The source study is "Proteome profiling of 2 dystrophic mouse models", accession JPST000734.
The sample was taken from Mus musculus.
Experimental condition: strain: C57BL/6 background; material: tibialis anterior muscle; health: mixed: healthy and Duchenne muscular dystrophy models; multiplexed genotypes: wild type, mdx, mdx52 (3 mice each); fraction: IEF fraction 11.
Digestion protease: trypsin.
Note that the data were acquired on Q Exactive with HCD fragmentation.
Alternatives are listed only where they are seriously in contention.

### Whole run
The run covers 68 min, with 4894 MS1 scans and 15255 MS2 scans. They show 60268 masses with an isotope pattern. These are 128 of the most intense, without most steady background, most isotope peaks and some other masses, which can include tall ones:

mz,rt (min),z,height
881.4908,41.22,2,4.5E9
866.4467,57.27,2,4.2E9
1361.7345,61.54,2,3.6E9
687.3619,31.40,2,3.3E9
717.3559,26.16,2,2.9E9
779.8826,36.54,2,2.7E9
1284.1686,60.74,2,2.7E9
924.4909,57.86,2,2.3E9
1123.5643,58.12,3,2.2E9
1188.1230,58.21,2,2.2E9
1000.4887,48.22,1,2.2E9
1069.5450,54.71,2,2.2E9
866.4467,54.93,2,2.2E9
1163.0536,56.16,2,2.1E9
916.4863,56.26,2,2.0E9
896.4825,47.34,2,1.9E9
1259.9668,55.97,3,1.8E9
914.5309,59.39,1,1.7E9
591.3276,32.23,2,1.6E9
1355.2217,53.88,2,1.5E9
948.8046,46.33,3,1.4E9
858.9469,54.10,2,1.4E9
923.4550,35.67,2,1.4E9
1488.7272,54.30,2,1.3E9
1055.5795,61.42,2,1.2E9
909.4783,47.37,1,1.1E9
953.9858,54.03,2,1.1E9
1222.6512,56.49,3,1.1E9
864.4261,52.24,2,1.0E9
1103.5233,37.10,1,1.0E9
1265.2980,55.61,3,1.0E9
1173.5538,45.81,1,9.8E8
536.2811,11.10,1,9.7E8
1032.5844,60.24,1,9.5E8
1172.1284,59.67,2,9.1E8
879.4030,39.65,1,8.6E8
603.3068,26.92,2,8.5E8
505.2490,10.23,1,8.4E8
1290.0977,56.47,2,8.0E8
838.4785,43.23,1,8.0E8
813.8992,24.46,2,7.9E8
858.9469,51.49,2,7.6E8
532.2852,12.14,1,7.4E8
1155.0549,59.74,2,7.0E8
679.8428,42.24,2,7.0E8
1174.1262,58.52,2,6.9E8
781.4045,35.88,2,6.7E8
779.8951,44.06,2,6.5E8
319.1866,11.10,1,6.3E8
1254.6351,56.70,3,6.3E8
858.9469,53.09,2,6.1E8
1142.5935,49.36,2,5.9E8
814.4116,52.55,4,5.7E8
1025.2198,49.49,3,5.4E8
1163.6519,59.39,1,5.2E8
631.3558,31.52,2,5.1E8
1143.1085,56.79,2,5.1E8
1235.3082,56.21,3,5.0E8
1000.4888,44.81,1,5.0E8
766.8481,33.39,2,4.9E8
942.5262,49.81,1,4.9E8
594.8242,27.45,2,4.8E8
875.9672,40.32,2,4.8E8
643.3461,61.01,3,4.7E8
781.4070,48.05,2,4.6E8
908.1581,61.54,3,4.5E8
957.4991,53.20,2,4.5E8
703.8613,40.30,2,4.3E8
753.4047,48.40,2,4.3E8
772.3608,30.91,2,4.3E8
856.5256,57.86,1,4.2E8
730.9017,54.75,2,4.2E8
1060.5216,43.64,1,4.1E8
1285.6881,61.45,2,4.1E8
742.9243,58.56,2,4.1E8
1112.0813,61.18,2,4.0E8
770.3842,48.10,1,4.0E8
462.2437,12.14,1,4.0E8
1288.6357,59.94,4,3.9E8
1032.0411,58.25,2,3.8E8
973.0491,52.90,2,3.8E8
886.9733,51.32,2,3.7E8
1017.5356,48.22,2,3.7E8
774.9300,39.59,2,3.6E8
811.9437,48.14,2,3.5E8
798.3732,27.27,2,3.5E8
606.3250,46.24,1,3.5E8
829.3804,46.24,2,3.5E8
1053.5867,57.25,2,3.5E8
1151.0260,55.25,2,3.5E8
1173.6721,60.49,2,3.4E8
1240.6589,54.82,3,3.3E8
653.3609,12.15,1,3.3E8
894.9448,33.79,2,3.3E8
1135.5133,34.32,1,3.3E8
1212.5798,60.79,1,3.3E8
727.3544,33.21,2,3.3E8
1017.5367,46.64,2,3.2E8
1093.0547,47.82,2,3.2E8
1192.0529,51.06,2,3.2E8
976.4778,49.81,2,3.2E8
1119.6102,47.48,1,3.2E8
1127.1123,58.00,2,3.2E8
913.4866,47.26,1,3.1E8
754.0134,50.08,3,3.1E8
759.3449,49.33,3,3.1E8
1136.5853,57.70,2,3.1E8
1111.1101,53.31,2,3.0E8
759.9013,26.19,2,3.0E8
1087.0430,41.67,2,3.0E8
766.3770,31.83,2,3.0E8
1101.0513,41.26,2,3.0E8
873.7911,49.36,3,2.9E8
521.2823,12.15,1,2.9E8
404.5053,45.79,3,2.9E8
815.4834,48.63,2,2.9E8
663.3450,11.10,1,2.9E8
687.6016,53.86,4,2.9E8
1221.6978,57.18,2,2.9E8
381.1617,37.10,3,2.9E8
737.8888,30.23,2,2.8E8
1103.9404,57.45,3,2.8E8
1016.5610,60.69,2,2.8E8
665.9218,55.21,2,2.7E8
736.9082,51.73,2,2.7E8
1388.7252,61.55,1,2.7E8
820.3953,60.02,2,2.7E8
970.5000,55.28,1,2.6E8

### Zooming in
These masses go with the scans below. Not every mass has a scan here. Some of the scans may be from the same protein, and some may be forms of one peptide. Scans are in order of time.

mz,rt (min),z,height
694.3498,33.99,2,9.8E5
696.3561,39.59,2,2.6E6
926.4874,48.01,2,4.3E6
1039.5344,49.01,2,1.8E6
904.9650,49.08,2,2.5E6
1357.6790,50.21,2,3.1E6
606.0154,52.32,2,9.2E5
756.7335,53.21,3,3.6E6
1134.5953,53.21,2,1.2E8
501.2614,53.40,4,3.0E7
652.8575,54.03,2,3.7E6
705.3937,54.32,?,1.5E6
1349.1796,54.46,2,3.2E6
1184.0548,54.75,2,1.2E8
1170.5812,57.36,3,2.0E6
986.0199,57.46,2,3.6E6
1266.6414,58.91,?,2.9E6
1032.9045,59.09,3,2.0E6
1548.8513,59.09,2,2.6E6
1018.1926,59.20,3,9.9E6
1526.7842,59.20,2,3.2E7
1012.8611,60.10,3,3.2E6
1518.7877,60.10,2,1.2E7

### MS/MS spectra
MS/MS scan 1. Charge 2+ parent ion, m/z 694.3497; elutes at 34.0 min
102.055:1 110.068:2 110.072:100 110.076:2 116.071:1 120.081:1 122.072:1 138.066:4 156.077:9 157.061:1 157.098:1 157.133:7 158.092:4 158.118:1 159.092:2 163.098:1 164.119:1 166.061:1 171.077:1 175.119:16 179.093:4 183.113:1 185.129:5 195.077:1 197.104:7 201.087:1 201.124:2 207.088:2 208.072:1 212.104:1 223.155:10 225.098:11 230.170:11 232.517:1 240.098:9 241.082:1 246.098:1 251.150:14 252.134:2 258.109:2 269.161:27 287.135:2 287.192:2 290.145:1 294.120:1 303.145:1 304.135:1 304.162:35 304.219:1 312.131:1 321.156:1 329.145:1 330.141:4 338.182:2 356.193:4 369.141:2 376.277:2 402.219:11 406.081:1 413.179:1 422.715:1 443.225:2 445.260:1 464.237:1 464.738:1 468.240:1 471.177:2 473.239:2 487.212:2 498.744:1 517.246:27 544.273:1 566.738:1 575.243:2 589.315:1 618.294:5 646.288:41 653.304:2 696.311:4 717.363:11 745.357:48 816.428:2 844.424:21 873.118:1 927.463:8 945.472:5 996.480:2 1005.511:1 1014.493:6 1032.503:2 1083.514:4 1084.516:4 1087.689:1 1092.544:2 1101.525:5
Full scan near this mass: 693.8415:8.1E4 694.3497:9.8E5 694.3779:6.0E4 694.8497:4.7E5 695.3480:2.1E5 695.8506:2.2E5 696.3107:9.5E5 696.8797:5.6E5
What each peak is:
102.055,imm(E)
110.072,imm(H)
183.113,internal VT-H2O
197.104,internal SH-CO
201.124,internal VT
207.088,internal SH-H2O
225.098,internal SH
230.170,cleaved tag
251.150,y2-H2O
269.161,y2
287.192,b1
294.120,internal SSH-H2O
312.131,internal SSH
338.182,y3-H2O
356.193,y3
402.219,b2
413.179,internal TSSH
443.225,y4
517.246,b3
544.273,y5
618.294,a4
646.288,b4
717.363,a5
745.357,b5
816.428,a6
844.424,b6
927.463,b7-H2O
945.472,b7
1014.493,b8-H2O
1032.503,b8
Candidates, best first: {"[TMT6plex]-GDDEVVTSSHL": "99%"}

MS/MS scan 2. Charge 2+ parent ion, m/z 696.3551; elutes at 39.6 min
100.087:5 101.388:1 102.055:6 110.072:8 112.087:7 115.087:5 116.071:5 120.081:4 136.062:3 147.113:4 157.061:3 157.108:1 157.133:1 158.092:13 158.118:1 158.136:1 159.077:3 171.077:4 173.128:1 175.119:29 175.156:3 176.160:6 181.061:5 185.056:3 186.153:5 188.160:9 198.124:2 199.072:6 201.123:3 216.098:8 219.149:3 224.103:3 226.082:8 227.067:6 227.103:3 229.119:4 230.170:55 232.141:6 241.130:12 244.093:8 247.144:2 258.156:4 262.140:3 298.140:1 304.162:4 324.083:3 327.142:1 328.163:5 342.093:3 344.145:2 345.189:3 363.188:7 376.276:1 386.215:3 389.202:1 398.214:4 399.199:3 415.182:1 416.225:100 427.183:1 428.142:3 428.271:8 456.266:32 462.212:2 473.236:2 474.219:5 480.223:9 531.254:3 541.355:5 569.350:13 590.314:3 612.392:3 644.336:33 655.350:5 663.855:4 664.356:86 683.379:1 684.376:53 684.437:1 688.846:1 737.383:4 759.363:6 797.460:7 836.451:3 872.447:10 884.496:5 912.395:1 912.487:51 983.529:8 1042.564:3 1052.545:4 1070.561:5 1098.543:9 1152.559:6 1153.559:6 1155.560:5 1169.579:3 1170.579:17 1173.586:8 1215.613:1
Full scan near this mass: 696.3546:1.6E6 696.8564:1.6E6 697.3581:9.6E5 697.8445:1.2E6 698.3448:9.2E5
What each peak is:
102.055,imm(E)
112.087,imm(R-NH3)
157.108,y1-H2O
158.092,y1-NH3
175.119,y1
230.170,cleaved tag
258.156,y2-CH4SO
344.145,internal DLD
345.189,y3-CH4SO
415.182,internal DLDA
416.225,y4-CH4SO
428.271,a2
456.266,b2
462.212,y4-H2O
480.223,y4
531.254,y5-CH4SO
541.355,a3
569.350,b3
644.336,y6-CH4SO
664.356,p-CH4SO++
684.376,b4
759.363,y7-CH4SO
797.460,b5
872.447,y8-CH4SO
884.496,a6
912.487,b6
983.529,b7
1042.564,a8
1052.545,b8-H2O
1070.561,b8
Candidates, best first: {"[TMT6plex]-PEIDLDASM[Oxidation]R": "99%"}

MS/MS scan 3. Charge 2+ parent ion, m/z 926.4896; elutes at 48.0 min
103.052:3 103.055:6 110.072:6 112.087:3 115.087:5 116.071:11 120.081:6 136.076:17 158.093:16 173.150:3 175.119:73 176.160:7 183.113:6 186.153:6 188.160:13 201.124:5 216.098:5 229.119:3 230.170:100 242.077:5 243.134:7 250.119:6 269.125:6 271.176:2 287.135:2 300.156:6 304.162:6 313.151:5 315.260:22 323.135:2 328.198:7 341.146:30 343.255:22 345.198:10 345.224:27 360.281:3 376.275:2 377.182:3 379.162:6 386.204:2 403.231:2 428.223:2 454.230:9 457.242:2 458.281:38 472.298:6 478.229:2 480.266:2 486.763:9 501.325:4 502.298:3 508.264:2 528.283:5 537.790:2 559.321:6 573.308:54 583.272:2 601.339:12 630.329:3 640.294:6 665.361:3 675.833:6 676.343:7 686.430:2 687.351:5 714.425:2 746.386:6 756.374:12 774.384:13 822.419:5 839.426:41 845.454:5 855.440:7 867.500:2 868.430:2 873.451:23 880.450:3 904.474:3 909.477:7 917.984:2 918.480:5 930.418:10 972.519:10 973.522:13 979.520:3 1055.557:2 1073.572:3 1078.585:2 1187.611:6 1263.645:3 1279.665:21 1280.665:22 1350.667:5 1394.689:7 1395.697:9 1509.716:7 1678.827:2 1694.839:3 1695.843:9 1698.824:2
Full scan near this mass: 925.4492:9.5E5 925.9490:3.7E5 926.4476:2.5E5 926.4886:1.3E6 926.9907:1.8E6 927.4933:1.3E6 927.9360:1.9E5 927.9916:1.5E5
What each peak is:
112.087,imm(R-NH3)
136.076,imm(Y)
158.093,y1-NH3
175.119,y1
183.113,internal VT-H2O
201.124,internal VT
216.098,internal TN
229.119,internal VE
230.170,cleaved tag
287.135,y2-NH3
304.162,y2
315.260,a1
343.255,b1
377.182,internal NYV
379.162,internal TNY
386.204,y3-NH3
403.231,y3
458.281,b2
478.229,internal VTNY
502.298,y4
573.308,b3
630.329,b4
665.361,y5
687.351,b5
746.386,a6
756.374,b6-H2O
774.384,b6
845.454,a7
855.440,b7-H2O
873.451,b7
880.450,y7
972.519,b8
979.520,y8
1055.557,b9-H2O
1073.572,b9
1078.585,y9
1187.611,b10
1279.665,y12
1280.665,y12 iso1
1350.667,b11
1394.689,y13
1395.697,y13 iso1
1509.716,y14
Candidates, best first: {"[TMT6plex]-LDDGGSVVTNYVVER": "99%"}

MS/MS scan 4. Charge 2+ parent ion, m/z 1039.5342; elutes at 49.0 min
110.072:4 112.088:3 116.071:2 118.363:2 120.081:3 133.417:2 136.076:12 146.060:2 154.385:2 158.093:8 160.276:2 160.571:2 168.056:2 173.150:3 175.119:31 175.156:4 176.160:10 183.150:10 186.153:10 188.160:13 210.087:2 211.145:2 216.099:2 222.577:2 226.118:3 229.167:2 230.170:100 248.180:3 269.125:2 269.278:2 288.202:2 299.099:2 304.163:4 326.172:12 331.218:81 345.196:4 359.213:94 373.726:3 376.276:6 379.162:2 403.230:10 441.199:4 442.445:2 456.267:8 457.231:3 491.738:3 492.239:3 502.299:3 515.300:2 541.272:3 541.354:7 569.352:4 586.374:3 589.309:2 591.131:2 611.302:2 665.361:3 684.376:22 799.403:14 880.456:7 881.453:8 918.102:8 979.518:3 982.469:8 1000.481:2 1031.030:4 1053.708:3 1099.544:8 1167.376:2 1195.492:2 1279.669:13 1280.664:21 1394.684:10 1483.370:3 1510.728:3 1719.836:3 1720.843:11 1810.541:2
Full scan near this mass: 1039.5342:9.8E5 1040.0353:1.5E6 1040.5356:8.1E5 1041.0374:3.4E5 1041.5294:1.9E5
Compared with scan 3, this peptide measures about 226.09 Da heavier. The peaks in common include that scan's y2, y3, y4, y5, y7, y8, y12 and y13. Moved by the same mass: scan 3's b1 to 569.352 (b3 here), b2 to 684.376 (b4 here), b3 to 799.403 (b5 here), b6 to 1000.481 (b8 here), b7 to 1099.544 (b9 here).
What each peak is:
112.088,imm(R-NH3)
136.076,imm(Y)
158.093,y1-NH3
175.119,y1
183.150,internal PL-CO
211.145,internal PL
216.099,internal TN
230.170,cleaved tag
304.163,y2
326.172,internal PLD
331.218,a1
359.213,b1
379.162,internal TNY
403.230,y3
441.199,internal PLDD
456.267,b2
502.299,y4
541.354,a3
569.352,b3
665.361,y5
684.376,b4
799.403,b5
880.456,y7
979.518,y8
982.469,b8-H2O
1000.481,b8
1031.030,p-NH3++
1099.544,b9
1279.669,y12
1394.684,y13
1719.836,y16
Candidates, best first: {"[TMT6plex]-EPLDDGGSVVTNYVVER": "99%"}

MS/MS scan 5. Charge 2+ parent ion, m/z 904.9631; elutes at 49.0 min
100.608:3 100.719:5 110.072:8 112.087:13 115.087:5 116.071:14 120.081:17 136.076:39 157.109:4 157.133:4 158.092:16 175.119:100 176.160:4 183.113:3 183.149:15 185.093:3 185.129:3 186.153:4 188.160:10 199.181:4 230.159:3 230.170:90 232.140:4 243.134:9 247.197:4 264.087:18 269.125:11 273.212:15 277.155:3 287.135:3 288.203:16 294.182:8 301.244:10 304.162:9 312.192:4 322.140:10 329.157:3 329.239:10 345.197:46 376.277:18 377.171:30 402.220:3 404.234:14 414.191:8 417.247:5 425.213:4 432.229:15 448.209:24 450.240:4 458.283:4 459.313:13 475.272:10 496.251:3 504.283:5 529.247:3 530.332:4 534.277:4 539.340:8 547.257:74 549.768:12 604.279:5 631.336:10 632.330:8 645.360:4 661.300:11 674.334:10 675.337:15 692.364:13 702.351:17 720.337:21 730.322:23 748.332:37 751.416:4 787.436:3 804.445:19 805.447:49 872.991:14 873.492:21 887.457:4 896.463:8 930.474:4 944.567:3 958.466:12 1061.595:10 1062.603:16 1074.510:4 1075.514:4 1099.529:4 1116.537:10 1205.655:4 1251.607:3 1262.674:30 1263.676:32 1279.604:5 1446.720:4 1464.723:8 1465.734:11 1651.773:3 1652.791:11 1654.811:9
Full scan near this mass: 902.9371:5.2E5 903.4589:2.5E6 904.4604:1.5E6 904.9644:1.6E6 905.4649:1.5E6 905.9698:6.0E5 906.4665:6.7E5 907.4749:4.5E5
What each peak is:
112.087,imm(R-NH3)
136.076,imm(Y)
157.109,y1-H2O
158.092,y1-NH3
175.119,y1
230.170,cleaved tag
287.135,y2-NH3
294.182,internal PIT-H2O
304.162,y2
312.192,internal PIT
322.140,internal TGY
345.197,b1
404.234,a2
417.247,y3
432.229,b2
529.247,b3-H2O
530.332,y4
547.257,b3
604.279,b4
645.360,internal PITGYL
661.300,b5
720.337,a6
730.322,b6-H2O
748.332,b6
930.474,a8
958.466,b8
1061.595,y9
1116.537,b10
1205.655,y11
1251.607,a11
1262.674,y12
1263.676,y12 iso1
1279.604,b11
1446.720,y14-H2O
1464.723,y14
1465.734,y14 iso1
Candidates, best first: {"[TMT6plex]-DSDGGSPITGYLIER": "99%"}

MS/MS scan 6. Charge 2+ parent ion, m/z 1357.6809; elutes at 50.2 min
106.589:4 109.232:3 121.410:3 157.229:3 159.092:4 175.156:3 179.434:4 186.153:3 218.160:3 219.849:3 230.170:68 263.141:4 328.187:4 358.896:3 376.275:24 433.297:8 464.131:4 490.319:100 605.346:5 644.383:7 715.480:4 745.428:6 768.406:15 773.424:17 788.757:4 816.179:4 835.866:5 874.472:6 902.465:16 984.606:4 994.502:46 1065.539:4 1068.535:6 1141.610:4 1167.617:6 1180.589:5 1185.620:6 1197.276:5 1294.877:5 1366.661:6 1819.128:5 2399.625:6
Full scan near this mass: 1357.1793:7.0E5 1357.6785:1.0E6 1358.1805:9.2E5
What each peak is:
159.092,imm(W)
230.170,cleaved tag
376.275,y1
433.297,y2
490.319,y3
605.346,y4
644.383,b3
745.428,a4
768.406,y5
773.424,b4
874.472,a5
902.465,b5
994.502,y7
1065.539,y8
1185.620,b8-CH4SO
Candidates, best first: {"[TMT6plex]-VSK[Succinyl]EEM[Oxidation]TVVWNAPEYDGGK[TMT6plex] via the M+1 peak": "70%", "[TMT6plex]-VSK[Succinyl]EEMTVVW[Oxidation]NAPEYDGGK[TMT6plex] via the M+1 peak": "15%"}
The doubt is over which residue is modified.

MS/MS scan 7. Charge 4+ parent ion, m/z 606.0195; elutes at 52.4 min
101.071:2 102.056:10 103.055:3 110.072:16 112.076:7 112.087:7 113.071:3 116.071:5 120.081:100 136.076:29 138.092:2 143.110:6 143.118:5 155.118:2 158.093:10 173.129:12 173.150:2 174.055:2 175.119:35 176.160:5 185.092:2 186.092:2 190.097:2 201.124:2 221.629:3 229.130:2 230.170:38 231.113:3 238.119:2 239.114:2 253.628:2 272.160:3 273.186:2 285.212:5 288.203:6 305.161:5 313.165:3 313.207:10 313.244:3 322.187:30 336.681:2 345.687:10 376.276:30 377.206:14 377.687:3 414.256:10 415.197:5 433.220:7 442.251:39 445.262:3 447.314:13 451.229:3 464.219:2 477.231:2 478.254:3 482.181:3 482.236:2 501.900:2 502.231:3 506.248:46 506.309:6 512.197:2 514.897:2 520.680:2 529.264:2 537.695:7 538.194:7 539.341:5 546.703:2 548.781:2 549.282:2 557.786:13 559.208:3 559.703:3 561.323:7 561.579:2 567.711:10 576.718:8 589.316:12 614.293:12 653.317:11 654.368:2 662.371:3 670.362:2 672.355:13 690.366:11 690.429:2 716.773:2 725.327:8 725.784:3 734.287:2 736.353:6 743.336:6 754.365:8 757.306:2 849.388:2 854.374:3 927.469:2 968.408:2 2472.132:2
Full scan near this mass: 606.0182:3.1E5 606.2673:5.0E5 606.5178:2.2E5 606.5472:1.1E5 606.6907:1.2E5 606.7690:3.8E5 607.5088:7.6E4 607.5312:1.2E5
What each peak is:
101.071,imm(Q)
102.056,imm(E)
112.087,imm(R-NH3)
120.081,imm(F)
136.076,imm(Y)
158.093,y1-NH3
173.129,internal TV-CO
175.119,y1
201.124,internal TV
230.170,cleaved tag
305.161,y2-NH3
322.187,y2
377.206,b1
433.220,y3-H2O
442.251,b2-CH4SO
451.229,y3
477.231,internal EFTV
478.254,a2
506.248,b2
567.711,y8-H2O++
576.718,y8++
589.316,b3-CH4SO
614.293,y4
653.317,b3
690.366,b4-CH4SO
725.327,y5-H2O
725.784,y11-NH3++
734.287,y11++
736.353,b4-H2O
743.336,y5
754.365,b4
854.374,y6-NH3
968.408,y7-NH3
Candidates, best first: {"[TMT6plex]-M[Oxidation]EFTVTSLDENQEYEFR and a potassium ion in place of a proton (+37.956 Da), position not fixed by the fragments": "90%"}

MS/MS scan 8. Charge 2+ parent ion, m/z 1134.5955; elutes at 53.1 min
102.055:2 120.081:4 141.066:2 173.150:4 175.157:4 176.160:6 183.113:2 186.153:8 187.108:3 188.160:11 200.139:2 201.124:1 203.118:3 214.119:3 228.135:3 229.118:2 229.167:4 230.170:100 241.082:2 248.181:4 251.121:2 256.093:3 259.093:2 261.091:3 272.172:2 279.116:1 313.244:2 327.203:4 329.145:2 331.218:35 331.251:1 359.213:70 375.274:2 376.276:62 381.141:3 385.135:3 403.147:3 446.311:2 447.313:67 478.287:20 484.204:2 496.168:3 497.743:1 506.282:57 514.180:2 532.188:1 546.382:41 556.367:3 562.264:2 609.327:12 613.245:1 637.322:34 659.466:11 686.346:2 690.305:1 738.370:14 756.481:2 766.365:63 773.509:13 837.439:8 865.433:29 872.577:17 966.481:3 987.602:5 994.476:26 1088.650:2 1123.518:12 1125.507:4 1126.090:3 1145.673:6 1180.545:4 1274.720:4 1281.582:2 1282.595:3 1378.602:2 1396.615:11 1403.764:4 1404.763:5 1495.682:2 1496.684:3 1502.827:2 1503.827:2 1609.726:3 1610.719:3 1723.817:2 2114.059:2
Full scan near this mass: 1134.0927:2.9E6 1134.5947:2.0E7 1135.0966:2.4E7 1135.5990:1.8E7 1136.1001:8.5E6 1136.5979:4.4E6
What each peak is:
102.055,imm(E)
120.081,imm(F)
200.139,internal NI-CO
201.124,internal EV-CO
214.119,internal VN
228.135,internal NI
229.118,internal EV
230.170,cleaved tag
241.082,internal EE-H2O
251.121,internal FM-CO
259.093,internal EE
261.091,internal ME
279.116,internal FM
327.203,internal VNI
329.145,internal DVN
331.218,a1
359.213,b1
376.276,y1
403.147,internal EGTD
447.313,y2
478.287,a2
506.282,b2
546.382,y3
609.327,a3
637.322,b3
659.466,y4
738.370,a4
756.481,y5-NH3
766.365,b4
773.509,y5
837.439,a5
865.433,b5
872.577,y6
966.481,a6
987.602,y7
994.476,b6
1088.650,y8
1123.518,b7
1126.090,p-NH3++
1145.673,y9
1180.545,b8
1274.720,y10
1281.582,b9
1282.595,b9 iso1
1378.602,b10-H2O
1396.615,b10
1403.764,y11
1404.763,y11 iso1
1495.682,b11
1496.684,b11 iso1
1502.827,y12
1503.827,y12 iso1
1609.726,b12
1610.719,b12 iso1
Candidates, best first: {"[TMT6plex]-EFMEVEEGTDVNIVAK[TMT6plex]": "99%"}

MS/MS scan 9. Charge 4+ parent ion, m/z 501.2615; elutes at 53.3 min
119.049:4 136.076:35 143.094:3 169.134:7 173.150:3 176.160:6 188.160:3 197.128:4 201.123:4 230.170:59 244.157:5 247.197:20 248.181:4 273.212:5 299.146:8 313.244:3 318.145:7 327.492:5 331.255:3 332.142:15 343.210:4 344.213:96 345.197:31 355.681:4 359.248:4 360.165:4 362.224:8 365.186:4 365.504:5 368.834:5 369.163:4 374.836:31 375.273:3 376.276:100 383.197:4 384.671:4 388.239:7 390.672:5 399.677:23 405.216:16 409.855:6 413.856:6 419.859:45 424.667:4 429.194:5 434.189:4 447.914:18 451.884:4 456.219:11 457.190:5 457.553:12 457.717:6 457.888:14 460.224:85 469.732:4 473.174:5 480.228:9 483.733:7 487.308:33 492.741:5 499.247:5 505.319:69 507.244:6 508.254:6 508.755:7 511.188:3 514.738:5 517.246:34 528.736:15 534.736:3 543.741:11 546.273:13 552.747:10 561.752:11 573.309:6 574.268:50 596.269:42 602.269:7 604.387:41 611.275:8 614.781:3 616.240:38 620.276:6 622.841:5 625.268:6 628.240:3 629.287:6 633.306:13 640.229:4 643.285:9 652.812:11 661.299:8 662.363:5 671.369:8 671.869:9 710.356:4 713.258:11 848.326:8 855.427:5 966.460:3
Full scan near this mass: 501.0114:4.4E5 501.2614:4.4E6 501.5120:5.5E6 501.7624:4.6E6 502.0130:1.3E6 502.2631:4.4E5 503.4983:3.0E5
What each peak is: none
Candidates, best first: unassigned

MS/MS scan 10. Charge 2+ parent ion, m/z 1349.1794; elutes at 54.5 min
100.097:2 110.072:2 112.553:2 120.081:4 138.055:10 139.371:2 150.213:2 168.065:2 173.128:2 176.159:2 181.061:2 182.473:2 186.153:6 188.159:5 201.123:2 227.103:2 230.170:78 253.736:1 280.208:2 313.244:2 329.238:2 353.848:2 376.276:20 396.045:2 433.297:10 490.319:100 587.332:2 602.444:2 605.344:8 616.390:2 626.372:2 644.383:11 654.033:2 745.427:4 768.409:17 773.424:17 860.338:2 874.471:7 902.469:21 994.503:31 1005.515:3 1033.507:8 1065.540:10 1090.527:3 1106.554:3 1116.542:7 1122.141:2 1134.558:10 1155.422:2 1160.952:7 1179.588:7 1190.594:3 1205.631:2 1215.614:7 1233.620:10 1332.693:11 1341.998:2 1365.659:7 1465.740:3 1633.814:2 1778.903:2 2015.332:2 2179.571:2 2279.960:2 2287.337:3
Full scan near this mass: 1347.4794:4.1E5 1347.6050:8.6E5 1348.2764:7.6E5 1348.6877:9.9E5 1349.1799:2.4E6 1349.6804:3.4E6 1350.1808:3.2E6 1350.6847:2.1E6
What each peak is:
173.128,internal TV-CO
201.123,internal TV
227.103,internal PE
230.170,cleaved tag
329.238,b1
376.276,y1
433.297,y2
490.319,y3
587.332,y4-H2O
605.344,y4
616.390,a3
626.372,b3-H2O
644.383,b3
745.427,a4
768.409,y5
773.424,b4
874.471,a5
902.469,b5
994.503,y7
1005.515,a6
1033.507,b6
1065.540,y8
1106.554,a7
1116.542,b7-H2O
1134.558,b7
1179.588,y9
1205.631,a8
1215.614,b8-H2O
1233.620,b8
1332.693,b9
1365.659,y10
Candidates, best first: {"[TMT6plex]-VSK[Succinyl]EEMTVVWNAPEYDGGK[TMT6plex]": "90%"}

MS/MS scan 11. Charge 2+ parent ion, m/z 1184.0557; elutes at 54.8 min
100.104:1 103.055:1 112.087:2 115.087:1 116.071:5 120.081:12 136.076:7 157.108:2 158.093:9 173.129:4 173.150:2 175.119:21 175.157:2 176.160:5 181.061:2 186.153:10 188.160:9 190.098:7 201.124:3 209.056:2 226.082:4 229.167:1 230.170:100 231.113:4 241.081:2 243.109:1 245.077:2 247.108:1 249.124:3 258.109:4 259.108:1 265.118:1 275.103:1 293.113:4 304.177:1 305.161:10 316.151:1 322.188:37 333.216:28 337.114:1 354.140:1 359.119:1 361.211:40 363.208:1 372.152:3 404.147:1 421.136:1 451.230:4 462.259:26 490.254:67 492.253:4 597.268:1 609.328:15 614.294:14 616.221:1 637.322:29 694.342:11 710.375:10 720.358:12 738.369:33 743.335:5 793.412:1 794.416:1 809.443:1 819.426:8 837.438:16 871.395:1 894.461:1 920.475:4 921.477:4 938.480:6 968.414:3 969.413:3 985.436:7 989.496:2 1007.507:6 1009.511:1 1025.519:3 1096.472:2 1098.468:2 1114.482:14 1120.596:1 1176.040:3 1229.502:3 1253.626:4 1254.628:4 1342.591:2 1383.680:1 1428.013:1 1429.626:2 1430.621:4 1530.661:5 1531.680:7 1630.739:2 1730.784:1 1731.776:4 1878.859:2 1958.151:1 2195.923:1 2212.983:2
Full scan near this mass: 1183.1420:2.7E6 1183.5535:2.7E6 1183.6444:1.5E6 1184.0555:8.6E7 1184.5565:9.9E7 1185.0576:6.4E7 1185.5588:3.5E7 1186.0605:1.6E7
Compared with scan 7, this peptide measures about 53.95 Da lighter. The peaks in common include scan 7's y1, y2, y3, y4 and y5.
What each peak is:
112.087,imm(R-NH3)
120.081,imm(F)
136.076,imm(Y)
157.108,y1-H2O
158.093,y1-NH3
173.129,internal TV-CO
175.119,y1
201.124,internal TV
230.170,cleaved tag
231.113,internal FT-H2O
243.109,internal NQ
245.077,internal DE
249.124,internal FT
258.109,internal QE
265.118,internal EY-CO
275.103,internal EY-H2O
293.113,internal EY
304.177,y2-H2O
305.161,y2-NH3
316.151,internal SLD
322.188,y2
333.216,a1
354.140,internal ENQ-H2O
359.119,internal DEN
361.211,b1
372.152,internal ENQ
451.230,y3
462.259,a2
490.254,b2
597.268,y4-NH3
609.328,a3
614.294,y4
637.322,b3
710.375,a4
720.358,b4-H2O
738.369,b4
743.335,y5
809.443,a5
819.426,b5-H2O
837.438,b5
871.395,y6
920.475,b6-H2O
921.477,b6-H2O iso1
938.480,b6
968.414,y7-NH3
969.413,y7-NH3 iso1
985.436,y7
1007.507,b7-H2O
1025.519,b7
1096.472,y8-H2O
1114.482,y8
1120.596,b8-H2O
1229.502,y9
1253.626,b9
1254.628,b9 iso1
1342.591,y10
1429.626,y11
1530.661,y12
1730.784,y14
Candidates, best first: {"[TMT6plex]-MEFTVTSLDENQEYEFR": "99%"}

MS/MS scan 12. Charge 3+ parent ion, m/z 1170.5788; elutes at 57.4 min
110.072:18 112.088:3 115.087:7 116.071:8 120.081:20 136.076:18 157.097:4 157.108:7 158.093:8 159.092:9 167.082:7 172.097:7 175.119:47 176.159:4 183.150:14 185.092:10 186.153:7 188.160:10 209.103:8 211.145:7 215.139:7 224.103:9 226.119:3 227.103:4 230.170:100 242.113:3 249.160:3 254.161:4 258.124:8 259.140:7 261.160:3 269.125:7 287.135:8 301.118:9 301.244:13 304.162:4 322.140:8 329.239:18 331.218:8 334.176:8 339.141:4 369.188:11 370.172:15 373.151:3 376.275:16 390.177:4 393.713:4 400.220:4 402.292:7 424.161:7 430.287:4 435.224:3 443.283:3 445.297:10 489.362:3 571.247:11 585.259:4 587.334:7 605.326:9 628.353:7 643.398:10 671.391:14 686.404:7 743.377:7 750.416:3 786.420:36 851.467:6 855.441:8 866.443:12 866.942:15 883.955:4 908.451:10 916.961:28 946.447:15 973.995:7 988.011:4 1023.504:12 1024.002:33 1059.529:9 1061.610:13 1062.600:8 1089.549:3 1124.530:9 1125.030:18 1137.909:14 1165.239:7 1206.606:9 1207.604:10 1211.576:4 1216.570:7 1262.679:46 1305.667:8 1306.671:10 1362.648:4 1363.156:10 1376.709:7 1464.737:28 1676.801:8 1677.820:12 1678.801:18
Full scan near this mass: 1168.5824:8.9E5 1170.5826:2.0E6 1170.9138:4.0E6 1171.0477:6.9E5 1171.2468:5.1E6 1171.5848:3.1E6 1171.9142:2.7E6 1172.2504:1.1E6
Relative to scan 5, this peptide measures about 1700.80 Da heavier. Shared peaks include scan 5's y1, y2, y9, y12 and y14.
What each peak is:
112.088,imm(R-NH3)
120.081,imm(F)
136.076,imm(Y)
157.097,internal SP-CO
157.108,y1-H2O
158.093,y1-NH3
159.092,imm(W)
167.082,internal SP-H2O
175.119,y1
183.150,internal PI-CO
185.092,internal SP
211.145,internal PI
215.139,internal IT
224.103,internal GSP-H2O
230.170,cleaved tag
242.113,internal GSP
254.161,internal RP
258.124,internal AW
261.160,internal IF
287.135,y2-NH3
301.244,a1
304.162,y2
322.140,internal TGY
329.239,b1
334.176,internal GYL
369.188,internal DRP
373.151,internal AWD
393.713,b4++
400.220,y3-NH3
435.224,internal ITGY
443.283,b2
643.398,a3
671.391,b3
750.416,y6
786.420,b4
851.467,y7
908.451,b12-H2O++
916.961,y17++
946.447,b5
1023.504,b14++
1059.529,b6
1061.610,y9
1124.530,b16++
1125.030,b16++ iso1
1206.606,b7
1207.604,b7 iso1
1216.570,b19-NH3++
1262.679,y12
1305.667,b8
1306.671,b8 iso1
1362.648,y24++
1363.156,y24++ iso1
1376.709,b9
1464.737,y14
1676.801,y16
1677.820,b11
Candidates, best first: {"[TMT6plex]-VNK[Succinyl]DC[Carbamidomethyl]IFVAWDRPDSDGGSPITGYLIER": "90%"}

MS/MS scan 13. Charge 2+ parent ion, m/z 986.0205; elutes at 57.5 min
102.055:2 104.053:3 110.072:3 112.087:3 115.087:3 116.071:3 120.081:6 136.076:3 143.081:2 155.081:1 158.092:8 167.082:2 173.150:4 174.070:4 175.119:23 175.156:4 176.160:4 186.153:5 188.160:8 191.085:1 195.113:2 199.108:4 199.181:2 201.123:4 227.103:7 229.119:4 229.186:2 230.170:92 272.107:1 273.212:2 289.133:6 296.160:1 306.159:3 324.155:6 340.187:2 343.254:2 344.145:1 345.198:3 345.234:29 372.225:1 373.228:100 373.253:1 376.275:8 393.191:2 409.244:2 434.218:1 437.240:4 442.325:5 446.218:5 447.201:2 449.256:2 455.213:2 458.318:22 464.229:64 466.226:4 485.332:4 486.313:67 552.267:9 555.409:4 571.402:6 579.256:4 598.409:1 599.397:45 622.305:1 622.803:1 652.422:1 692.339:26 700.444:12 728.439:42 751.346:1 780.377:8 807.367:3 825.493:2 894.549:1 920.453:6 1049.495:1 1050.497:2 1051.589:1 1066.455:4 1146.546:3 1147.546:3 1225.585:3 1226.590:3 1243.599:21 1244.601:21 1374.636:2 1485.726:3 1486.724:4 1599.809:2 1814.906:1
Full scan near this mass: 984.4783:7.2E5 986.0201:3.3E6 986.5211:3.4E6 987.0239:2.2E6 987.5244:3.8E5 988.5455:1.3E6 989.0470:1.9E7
What each peak is:
102.055,imm(E)
104.053,imm(M)
112.087,imm(R-NH3)
158.092,y1-NH3
175.119,y1
195.113,internal PP
199.108,internal EP-CO
201.123,internal ID-CO
227.103,internal EP
229.119,internal ID
230.170,cleaved tag
289.133,y2-NH3
306.159,y2
324.155,internal EPP
340.187,internal LEP
344.145,internal DLD
345.234,a1
373.228,b1
393.191,y3
437.240,internal LEPP
446.218,y4-H2O
447.201,y4-NH3
455.213,internal PEID
458.318,a2
464.229,y4
486.313,b2
552.267,internal PPEID
571.402,a3
579.256,y5
599.397,b3
622.305,y11++
622.803,y11++ iso1
692.339,y6
700.444,a4
728.439,b4
807.367,y7
825.493,b5
920.453,y8
1049.495,y9
1051.589,b7
1146.546,y10
1147.546,y10 iso1
1225.585,y11-H2O
1226.590,y11-H2O iso1
1243.599,y11
1244.601,y11 iso1
1485.726,y13
1486.724,y13 iso1
Candidates, best first: {"[TMT6plex]-E[Methyl]ILEPPEIDLDASMR": "90%"}

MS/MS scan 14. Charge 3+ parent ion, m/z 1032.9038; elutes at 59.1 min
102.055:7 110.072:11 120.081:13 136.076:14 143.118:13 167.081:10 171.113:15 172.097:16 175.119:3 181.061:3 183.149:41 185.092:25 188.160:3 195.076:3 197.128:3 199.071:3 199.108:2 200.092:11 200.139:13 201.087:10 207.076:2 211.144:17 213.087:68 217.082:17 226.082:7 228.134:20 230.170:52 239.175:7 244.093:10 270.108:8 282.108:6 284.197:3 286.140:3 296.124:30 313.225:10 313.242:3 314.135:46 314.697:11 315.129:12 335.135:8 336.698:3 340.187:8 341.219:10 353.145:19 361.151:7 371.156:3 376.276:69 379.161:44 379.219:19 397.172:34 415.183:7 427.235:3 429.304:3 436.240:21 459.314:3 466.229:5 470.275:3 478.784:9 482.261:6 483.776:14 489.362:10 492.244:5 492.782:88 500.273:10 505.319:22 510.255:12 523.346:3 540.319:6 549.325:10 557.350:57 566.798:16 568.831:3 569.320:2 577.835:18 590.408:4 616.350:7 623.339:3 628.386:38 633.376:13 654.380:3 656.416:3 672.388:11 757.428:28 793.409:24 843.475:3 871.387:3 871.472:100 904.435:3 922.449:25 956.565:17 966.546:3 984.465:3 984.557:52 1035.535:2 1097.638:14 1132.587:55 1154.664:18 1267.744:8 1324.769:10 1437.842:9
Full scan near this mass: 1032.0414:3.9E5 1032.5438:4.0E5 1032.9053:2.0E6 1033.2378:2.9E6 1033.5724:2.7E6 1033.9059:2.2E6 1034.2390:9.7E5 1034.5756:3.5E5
What each peak is:
102.055,imm(E)
143.118,internal IG-CO
171.113,internal IG
183.149,internal LP-CO
185.092,internal PD-CO
199.071,internal DT-H2O
200.139,internal NI-CO
201.087,internal AE
211.144,internal LP
213.087,internal PD
217.082,internal DT
226.082,internal EN-H2O
228.134,internal NI
230.170,cleaved tag
244.093,internal EN
284.197,internal IIG
296.124,internal PDT-H2O
314.135,internal PDT
314.697,b3++
315.129,internal AEN
340.187,internal PIE
341.219,internal NII
376.276,y1
379.219,b4++
415.183,internal PDTT
427.235,b5-H2O++
436.240,b5++
483.776,b6-H2O++
492.782,b6++
505.319,y2
540.319,b2-NH3
549.325,b7++
557.350,b2
566.798,y7++
568.831,b8-H2O++
569.320,b8-NH3++
577.835,b8++
616.350,y3-NH3
623.339,y8++
628.386,b3
633.376,y3
654.380,b10-NH3++
757.428,b4
793.409,y4
843.475,a5
871.472,b5
904.435,y5-H2O
922.449,y5
956.565,a6
966.546,b6-H2O
984.557,b6
1035.535,y6
1097.638,b7
1132.587,y7
1154.664,b8
1267.744,b9
1324.769,b10
1437.842,b11
Candidates, best first: {"[TMT6plex]-VK[Succinyl]AENIIGLGLPDTTIPIEC[Carbamidomethyl]QEK[TMT6plex]": "90%"}

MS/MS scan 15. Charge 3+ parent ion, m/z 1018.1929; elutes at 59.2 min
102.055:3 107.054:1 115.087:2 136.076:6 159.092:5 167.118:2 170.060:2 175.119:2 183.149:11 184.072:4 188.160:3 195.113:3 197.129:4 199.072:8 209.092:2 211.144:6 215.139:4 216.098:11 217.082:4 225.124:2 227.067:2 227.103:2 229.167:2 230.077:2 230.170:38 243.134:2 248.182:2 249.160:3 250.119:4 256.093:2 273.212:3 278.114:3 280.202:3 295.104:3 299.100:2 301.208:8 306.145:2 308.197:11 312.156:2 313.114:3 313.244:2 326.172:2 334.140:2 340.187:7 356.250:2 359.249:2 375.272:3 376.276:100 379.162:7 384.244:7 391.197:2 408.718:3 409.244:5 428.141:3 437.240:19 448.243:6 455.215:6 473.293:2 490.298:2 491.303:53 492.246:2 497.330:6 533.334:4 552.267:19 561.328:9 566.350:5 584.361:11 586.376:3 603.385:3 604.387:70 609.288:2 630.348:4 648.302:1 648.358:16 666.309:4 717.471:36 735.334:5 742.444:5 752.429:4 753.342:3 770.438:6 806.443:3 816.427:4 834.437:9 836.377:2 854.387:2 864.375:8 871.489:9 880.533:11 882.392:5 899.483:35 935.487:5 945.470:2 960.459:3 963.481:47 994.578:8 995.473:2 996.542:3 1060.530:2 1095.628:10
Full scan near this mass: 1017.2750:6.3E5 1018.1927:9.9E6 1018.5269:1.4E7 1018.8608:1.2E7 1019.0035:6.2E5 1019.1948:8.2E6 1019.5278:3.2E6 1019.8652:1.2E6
What each peak is:
102.055,imm(E)
136.076,imm(Y)
159.092,imm(W)
167.118,internal PP-CO
183.149,internal PL-CO
195.113,internal PP
197.129,internal IT-H2O
199.072,internal SE-H2O
209.092,internal EP-H2O
211.144,internal PL
215.139,internal IT
216.098,internal TN
217.082,internal SE
225.124,internal LE-H2O
227.103,internal EP
230.077,internal DGG
230.170,cleaved tag
243.134,internal LE
250.119,internal NY-CO
273.212,a1
278.114,internal NY
301.208,b1
308.197,internal PPL
340.187,internal PLE
359.249,y1-NH3
376.276,y1
379.162,internal TNY
384.244,b2-CH4SO
391.197,internal NYI
437.240,internal EPPL
448.243,b2
455.215,internal PLED
473.293,y2-H2O
491.303,y2
492.246,internal ITNY
497.330,b3-CH4SO
533.334,a3
552.267,internal PPLED
561.328,b3
584.361,b4-CH4SO
586.376,y3-H2O
604.387,y3
609.288,internal PPLEDG
630.348,b4-H2O
648.358,b4
717.471,y4
770.438,b5-CH4SO
806.443,a5
816.427,b5-H2O
834.437,b5
880.533,y5
899.483,b6-CH4SO
935.487,a6
945.470,b6-H2O
963.481,b6
994.578,y6
996.542,b7-CH4SO
1060.530,b7
1095.628,y7
Candidates, best first: {"[TMT6plex]-AM[Oxidation]LSWEPPLEDGGSEITNYIIDK[TMT6plex]": "99%"}

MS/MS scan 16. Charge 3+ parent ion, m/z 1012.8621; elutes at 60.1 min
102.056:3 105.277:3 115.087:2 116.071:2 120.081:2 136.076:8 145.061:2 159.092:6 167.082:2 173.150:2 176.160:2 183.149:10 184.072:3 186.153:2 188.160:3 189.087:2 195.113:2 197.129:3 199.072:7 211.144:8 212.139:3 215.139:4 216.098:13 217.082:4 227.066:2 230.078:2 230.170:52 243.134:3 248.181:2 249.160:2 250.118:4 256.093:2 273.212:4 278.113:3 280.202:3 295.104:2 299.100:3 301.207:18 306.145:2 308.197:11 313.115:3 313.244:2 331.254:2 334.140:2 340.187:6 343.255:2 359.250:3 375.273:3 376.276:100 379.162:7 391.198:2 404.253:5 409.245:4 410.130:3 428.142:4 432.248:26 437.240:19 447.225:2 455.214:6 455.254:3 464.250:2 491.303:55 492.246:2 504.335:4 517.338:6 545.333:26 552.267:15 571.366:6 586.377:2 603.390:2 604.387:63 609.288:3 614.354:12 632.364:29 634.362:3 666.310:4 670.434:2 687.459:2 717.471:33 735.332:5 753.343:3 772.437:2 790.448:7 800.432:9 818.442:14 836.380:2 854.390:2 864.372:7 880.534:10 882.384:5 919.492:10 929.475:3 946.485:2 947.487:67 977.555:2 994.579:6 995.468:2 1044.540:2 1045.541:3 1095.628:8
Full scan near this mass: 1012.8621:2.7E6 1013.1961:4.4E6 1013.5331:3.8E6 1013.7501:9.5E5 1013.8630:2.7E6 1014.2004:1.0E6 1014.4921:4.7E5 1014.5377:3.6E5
Compared with scan 15, this peptide measures about 15.99 Da lighter. The peaks in common include scan 15's b1, y1, y2, y3, y4, y5, y6 and y7. Moved by the same mass: scan 15's b2 to 432.248, b3 to 545.333, b4 to 632.364, b5 to 818.442, b6 to 947.487.
What each peak is:
102.056,imm(E)
136.076,imm(Y)
145.061,internal GS
159.092,imm(W)
183.149,internal PL-CO
189.087,internal SE-CO
195.113,internal PP
197.129,internal IT-H2O
199.072,internal SE-H2O
211.144,internal PL
215.139,internal IT
216.098,internal TN
217.082,internal SE
230.078,internal DGG
230.170,cleaved tag
243.134,internal LE
250.118,internal NY-CO
273.212,a1
278.113,internal NY
301.207,b1
308.197,internal PPL
340.187,internal PLE
359.250,y1-NH3
376.276,y1
379.162,internal TNY
391.198,internal NYI
404.253,a2
432.248,b2
437.240,internal EPPL
455.214,internal PLED
491.303,y2
492.246,internal ITNY
517.338,a3
545.333,b3
552.267,internal PPLED
586.377,y3-H2O
604.387,y3
609.288,internal PPLEDG
614.354,b4-H2O
632.364,b4
717.471,y4
790.448,a5
800.432,b5-H2O
818.442,b5
880.534,y5
919.492,a6
929.475,b6-H2O
947.487,b6
977.555,y6-NH3
994.579,y6
1044.540,b7
1045.541,y17++
1095.628,y7
Candidates, best first: {"[TMT6plex]-AMLSWEPPLEDGGSEITNYIIDK[TMT6plex]": "99%"}

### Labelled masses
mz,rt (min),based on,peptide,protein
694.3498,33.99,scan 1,[TMT6plex]-GDDEVVTSSHL,Ttn
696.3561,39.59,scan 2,[TMT6plex]-PEIDLDASM[Oxidation]R,Ttn
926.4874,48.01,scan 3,[TMT6plex]-LDDGGSVVTNYVVER,Ttn
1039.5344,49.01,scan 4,[TMT6plex]-EPLDDGGSVVTNYVVER,Ttn
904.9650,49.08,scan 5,[TMT6plex]-DSDGGSPITGYLIER,Ttn
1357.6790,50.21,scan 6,[TMT6plex]-VSK[Succinyl]EEM[Oxidation]TVVWNAPEYDGGK[TMT6plex] via the M+1 peak (site uncertain),Ttn
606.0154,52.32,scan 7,[TMT6plex]-M[Oxidation]EFTVTSLDENQEYEFR with a potassium ion in place of a proton (+37.956 Da) (unlocalised),Ttn
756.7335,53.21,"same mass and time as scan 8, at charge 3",[TMT6plex]-EFMEVEEGTDVNIVAK[TMT6plex],Ttn
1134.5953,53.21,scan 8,[TMT6plex]-EFMEVEEGTDVNIVAK[TMT6plex],Ttn
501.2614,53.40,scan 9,not assigned,-
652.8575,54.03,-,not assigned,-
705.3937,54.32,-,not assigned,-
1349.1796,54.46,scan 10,[TMT6plex]-VSK[Succinyl]EEMTVVWNAPEYDGGK[TMT6plex],Ttn
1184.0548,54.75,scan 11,[TMT6plex]-MEFTVTSLDENQEYEFR,Ttn
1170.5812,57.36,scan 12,[TMT6plex]-VNK[Succinyl]DC[Carbamidomethyl]IFVAWDRPDSDGGSPITGYLIER,Ttn
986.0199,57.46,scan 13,[TMT6plex]-E[Methyl]ILEPPEIDLDASMR,Ttn
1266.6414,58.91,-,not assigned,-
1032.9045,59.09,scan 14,[TMT6plex]-VK[Succinyl]AENIIGLGLPDTTIPIEC[Carbamidomethyl]QEK[TMT6plex],Ttn
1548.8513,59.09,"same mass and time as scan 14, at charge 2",[TMT6plex]-VK[Succinyl]AENIIGLGLPDTTIPIEC[Carbamidomethyl]QEK[TMT6plex],Ttn
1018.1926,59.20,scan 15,[TMT6plex]-AM[Oxidation]LSWEPPLEDGGSEITNYIIDK[TMT6plex],Ttn
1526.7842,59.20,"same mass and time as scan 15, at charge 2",[TMT6plex]-AM[Oxidation]LSWEPPLEDGGSEITNYIIDK[TMT6plex],Ttn
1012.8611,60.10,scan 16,[TMT6plex]-AMLSWEPPLEDGGSEITNYIIDK[TMT6plex],Ttn
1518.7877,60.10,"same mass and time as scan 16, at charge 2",[TMT6plex]-AMLSWEPPLEDGGSEITNYIIDK[TMT6plex],Ttn

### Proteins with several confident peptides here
- Scans 1, 2, 3, 4, 5, 6, 7, 8, 10, 11, 12, 13, 14, 15 and 16: 12 peptides of Titin (Ttn, A2ASS6). These scans cover residues 17913-17928, 19121-19137, 19271-19293, 20196-20214, 20349-20365, 20388-20402, 20724-20734, 20892-20919 and 21194-21216 of its 35213 residues.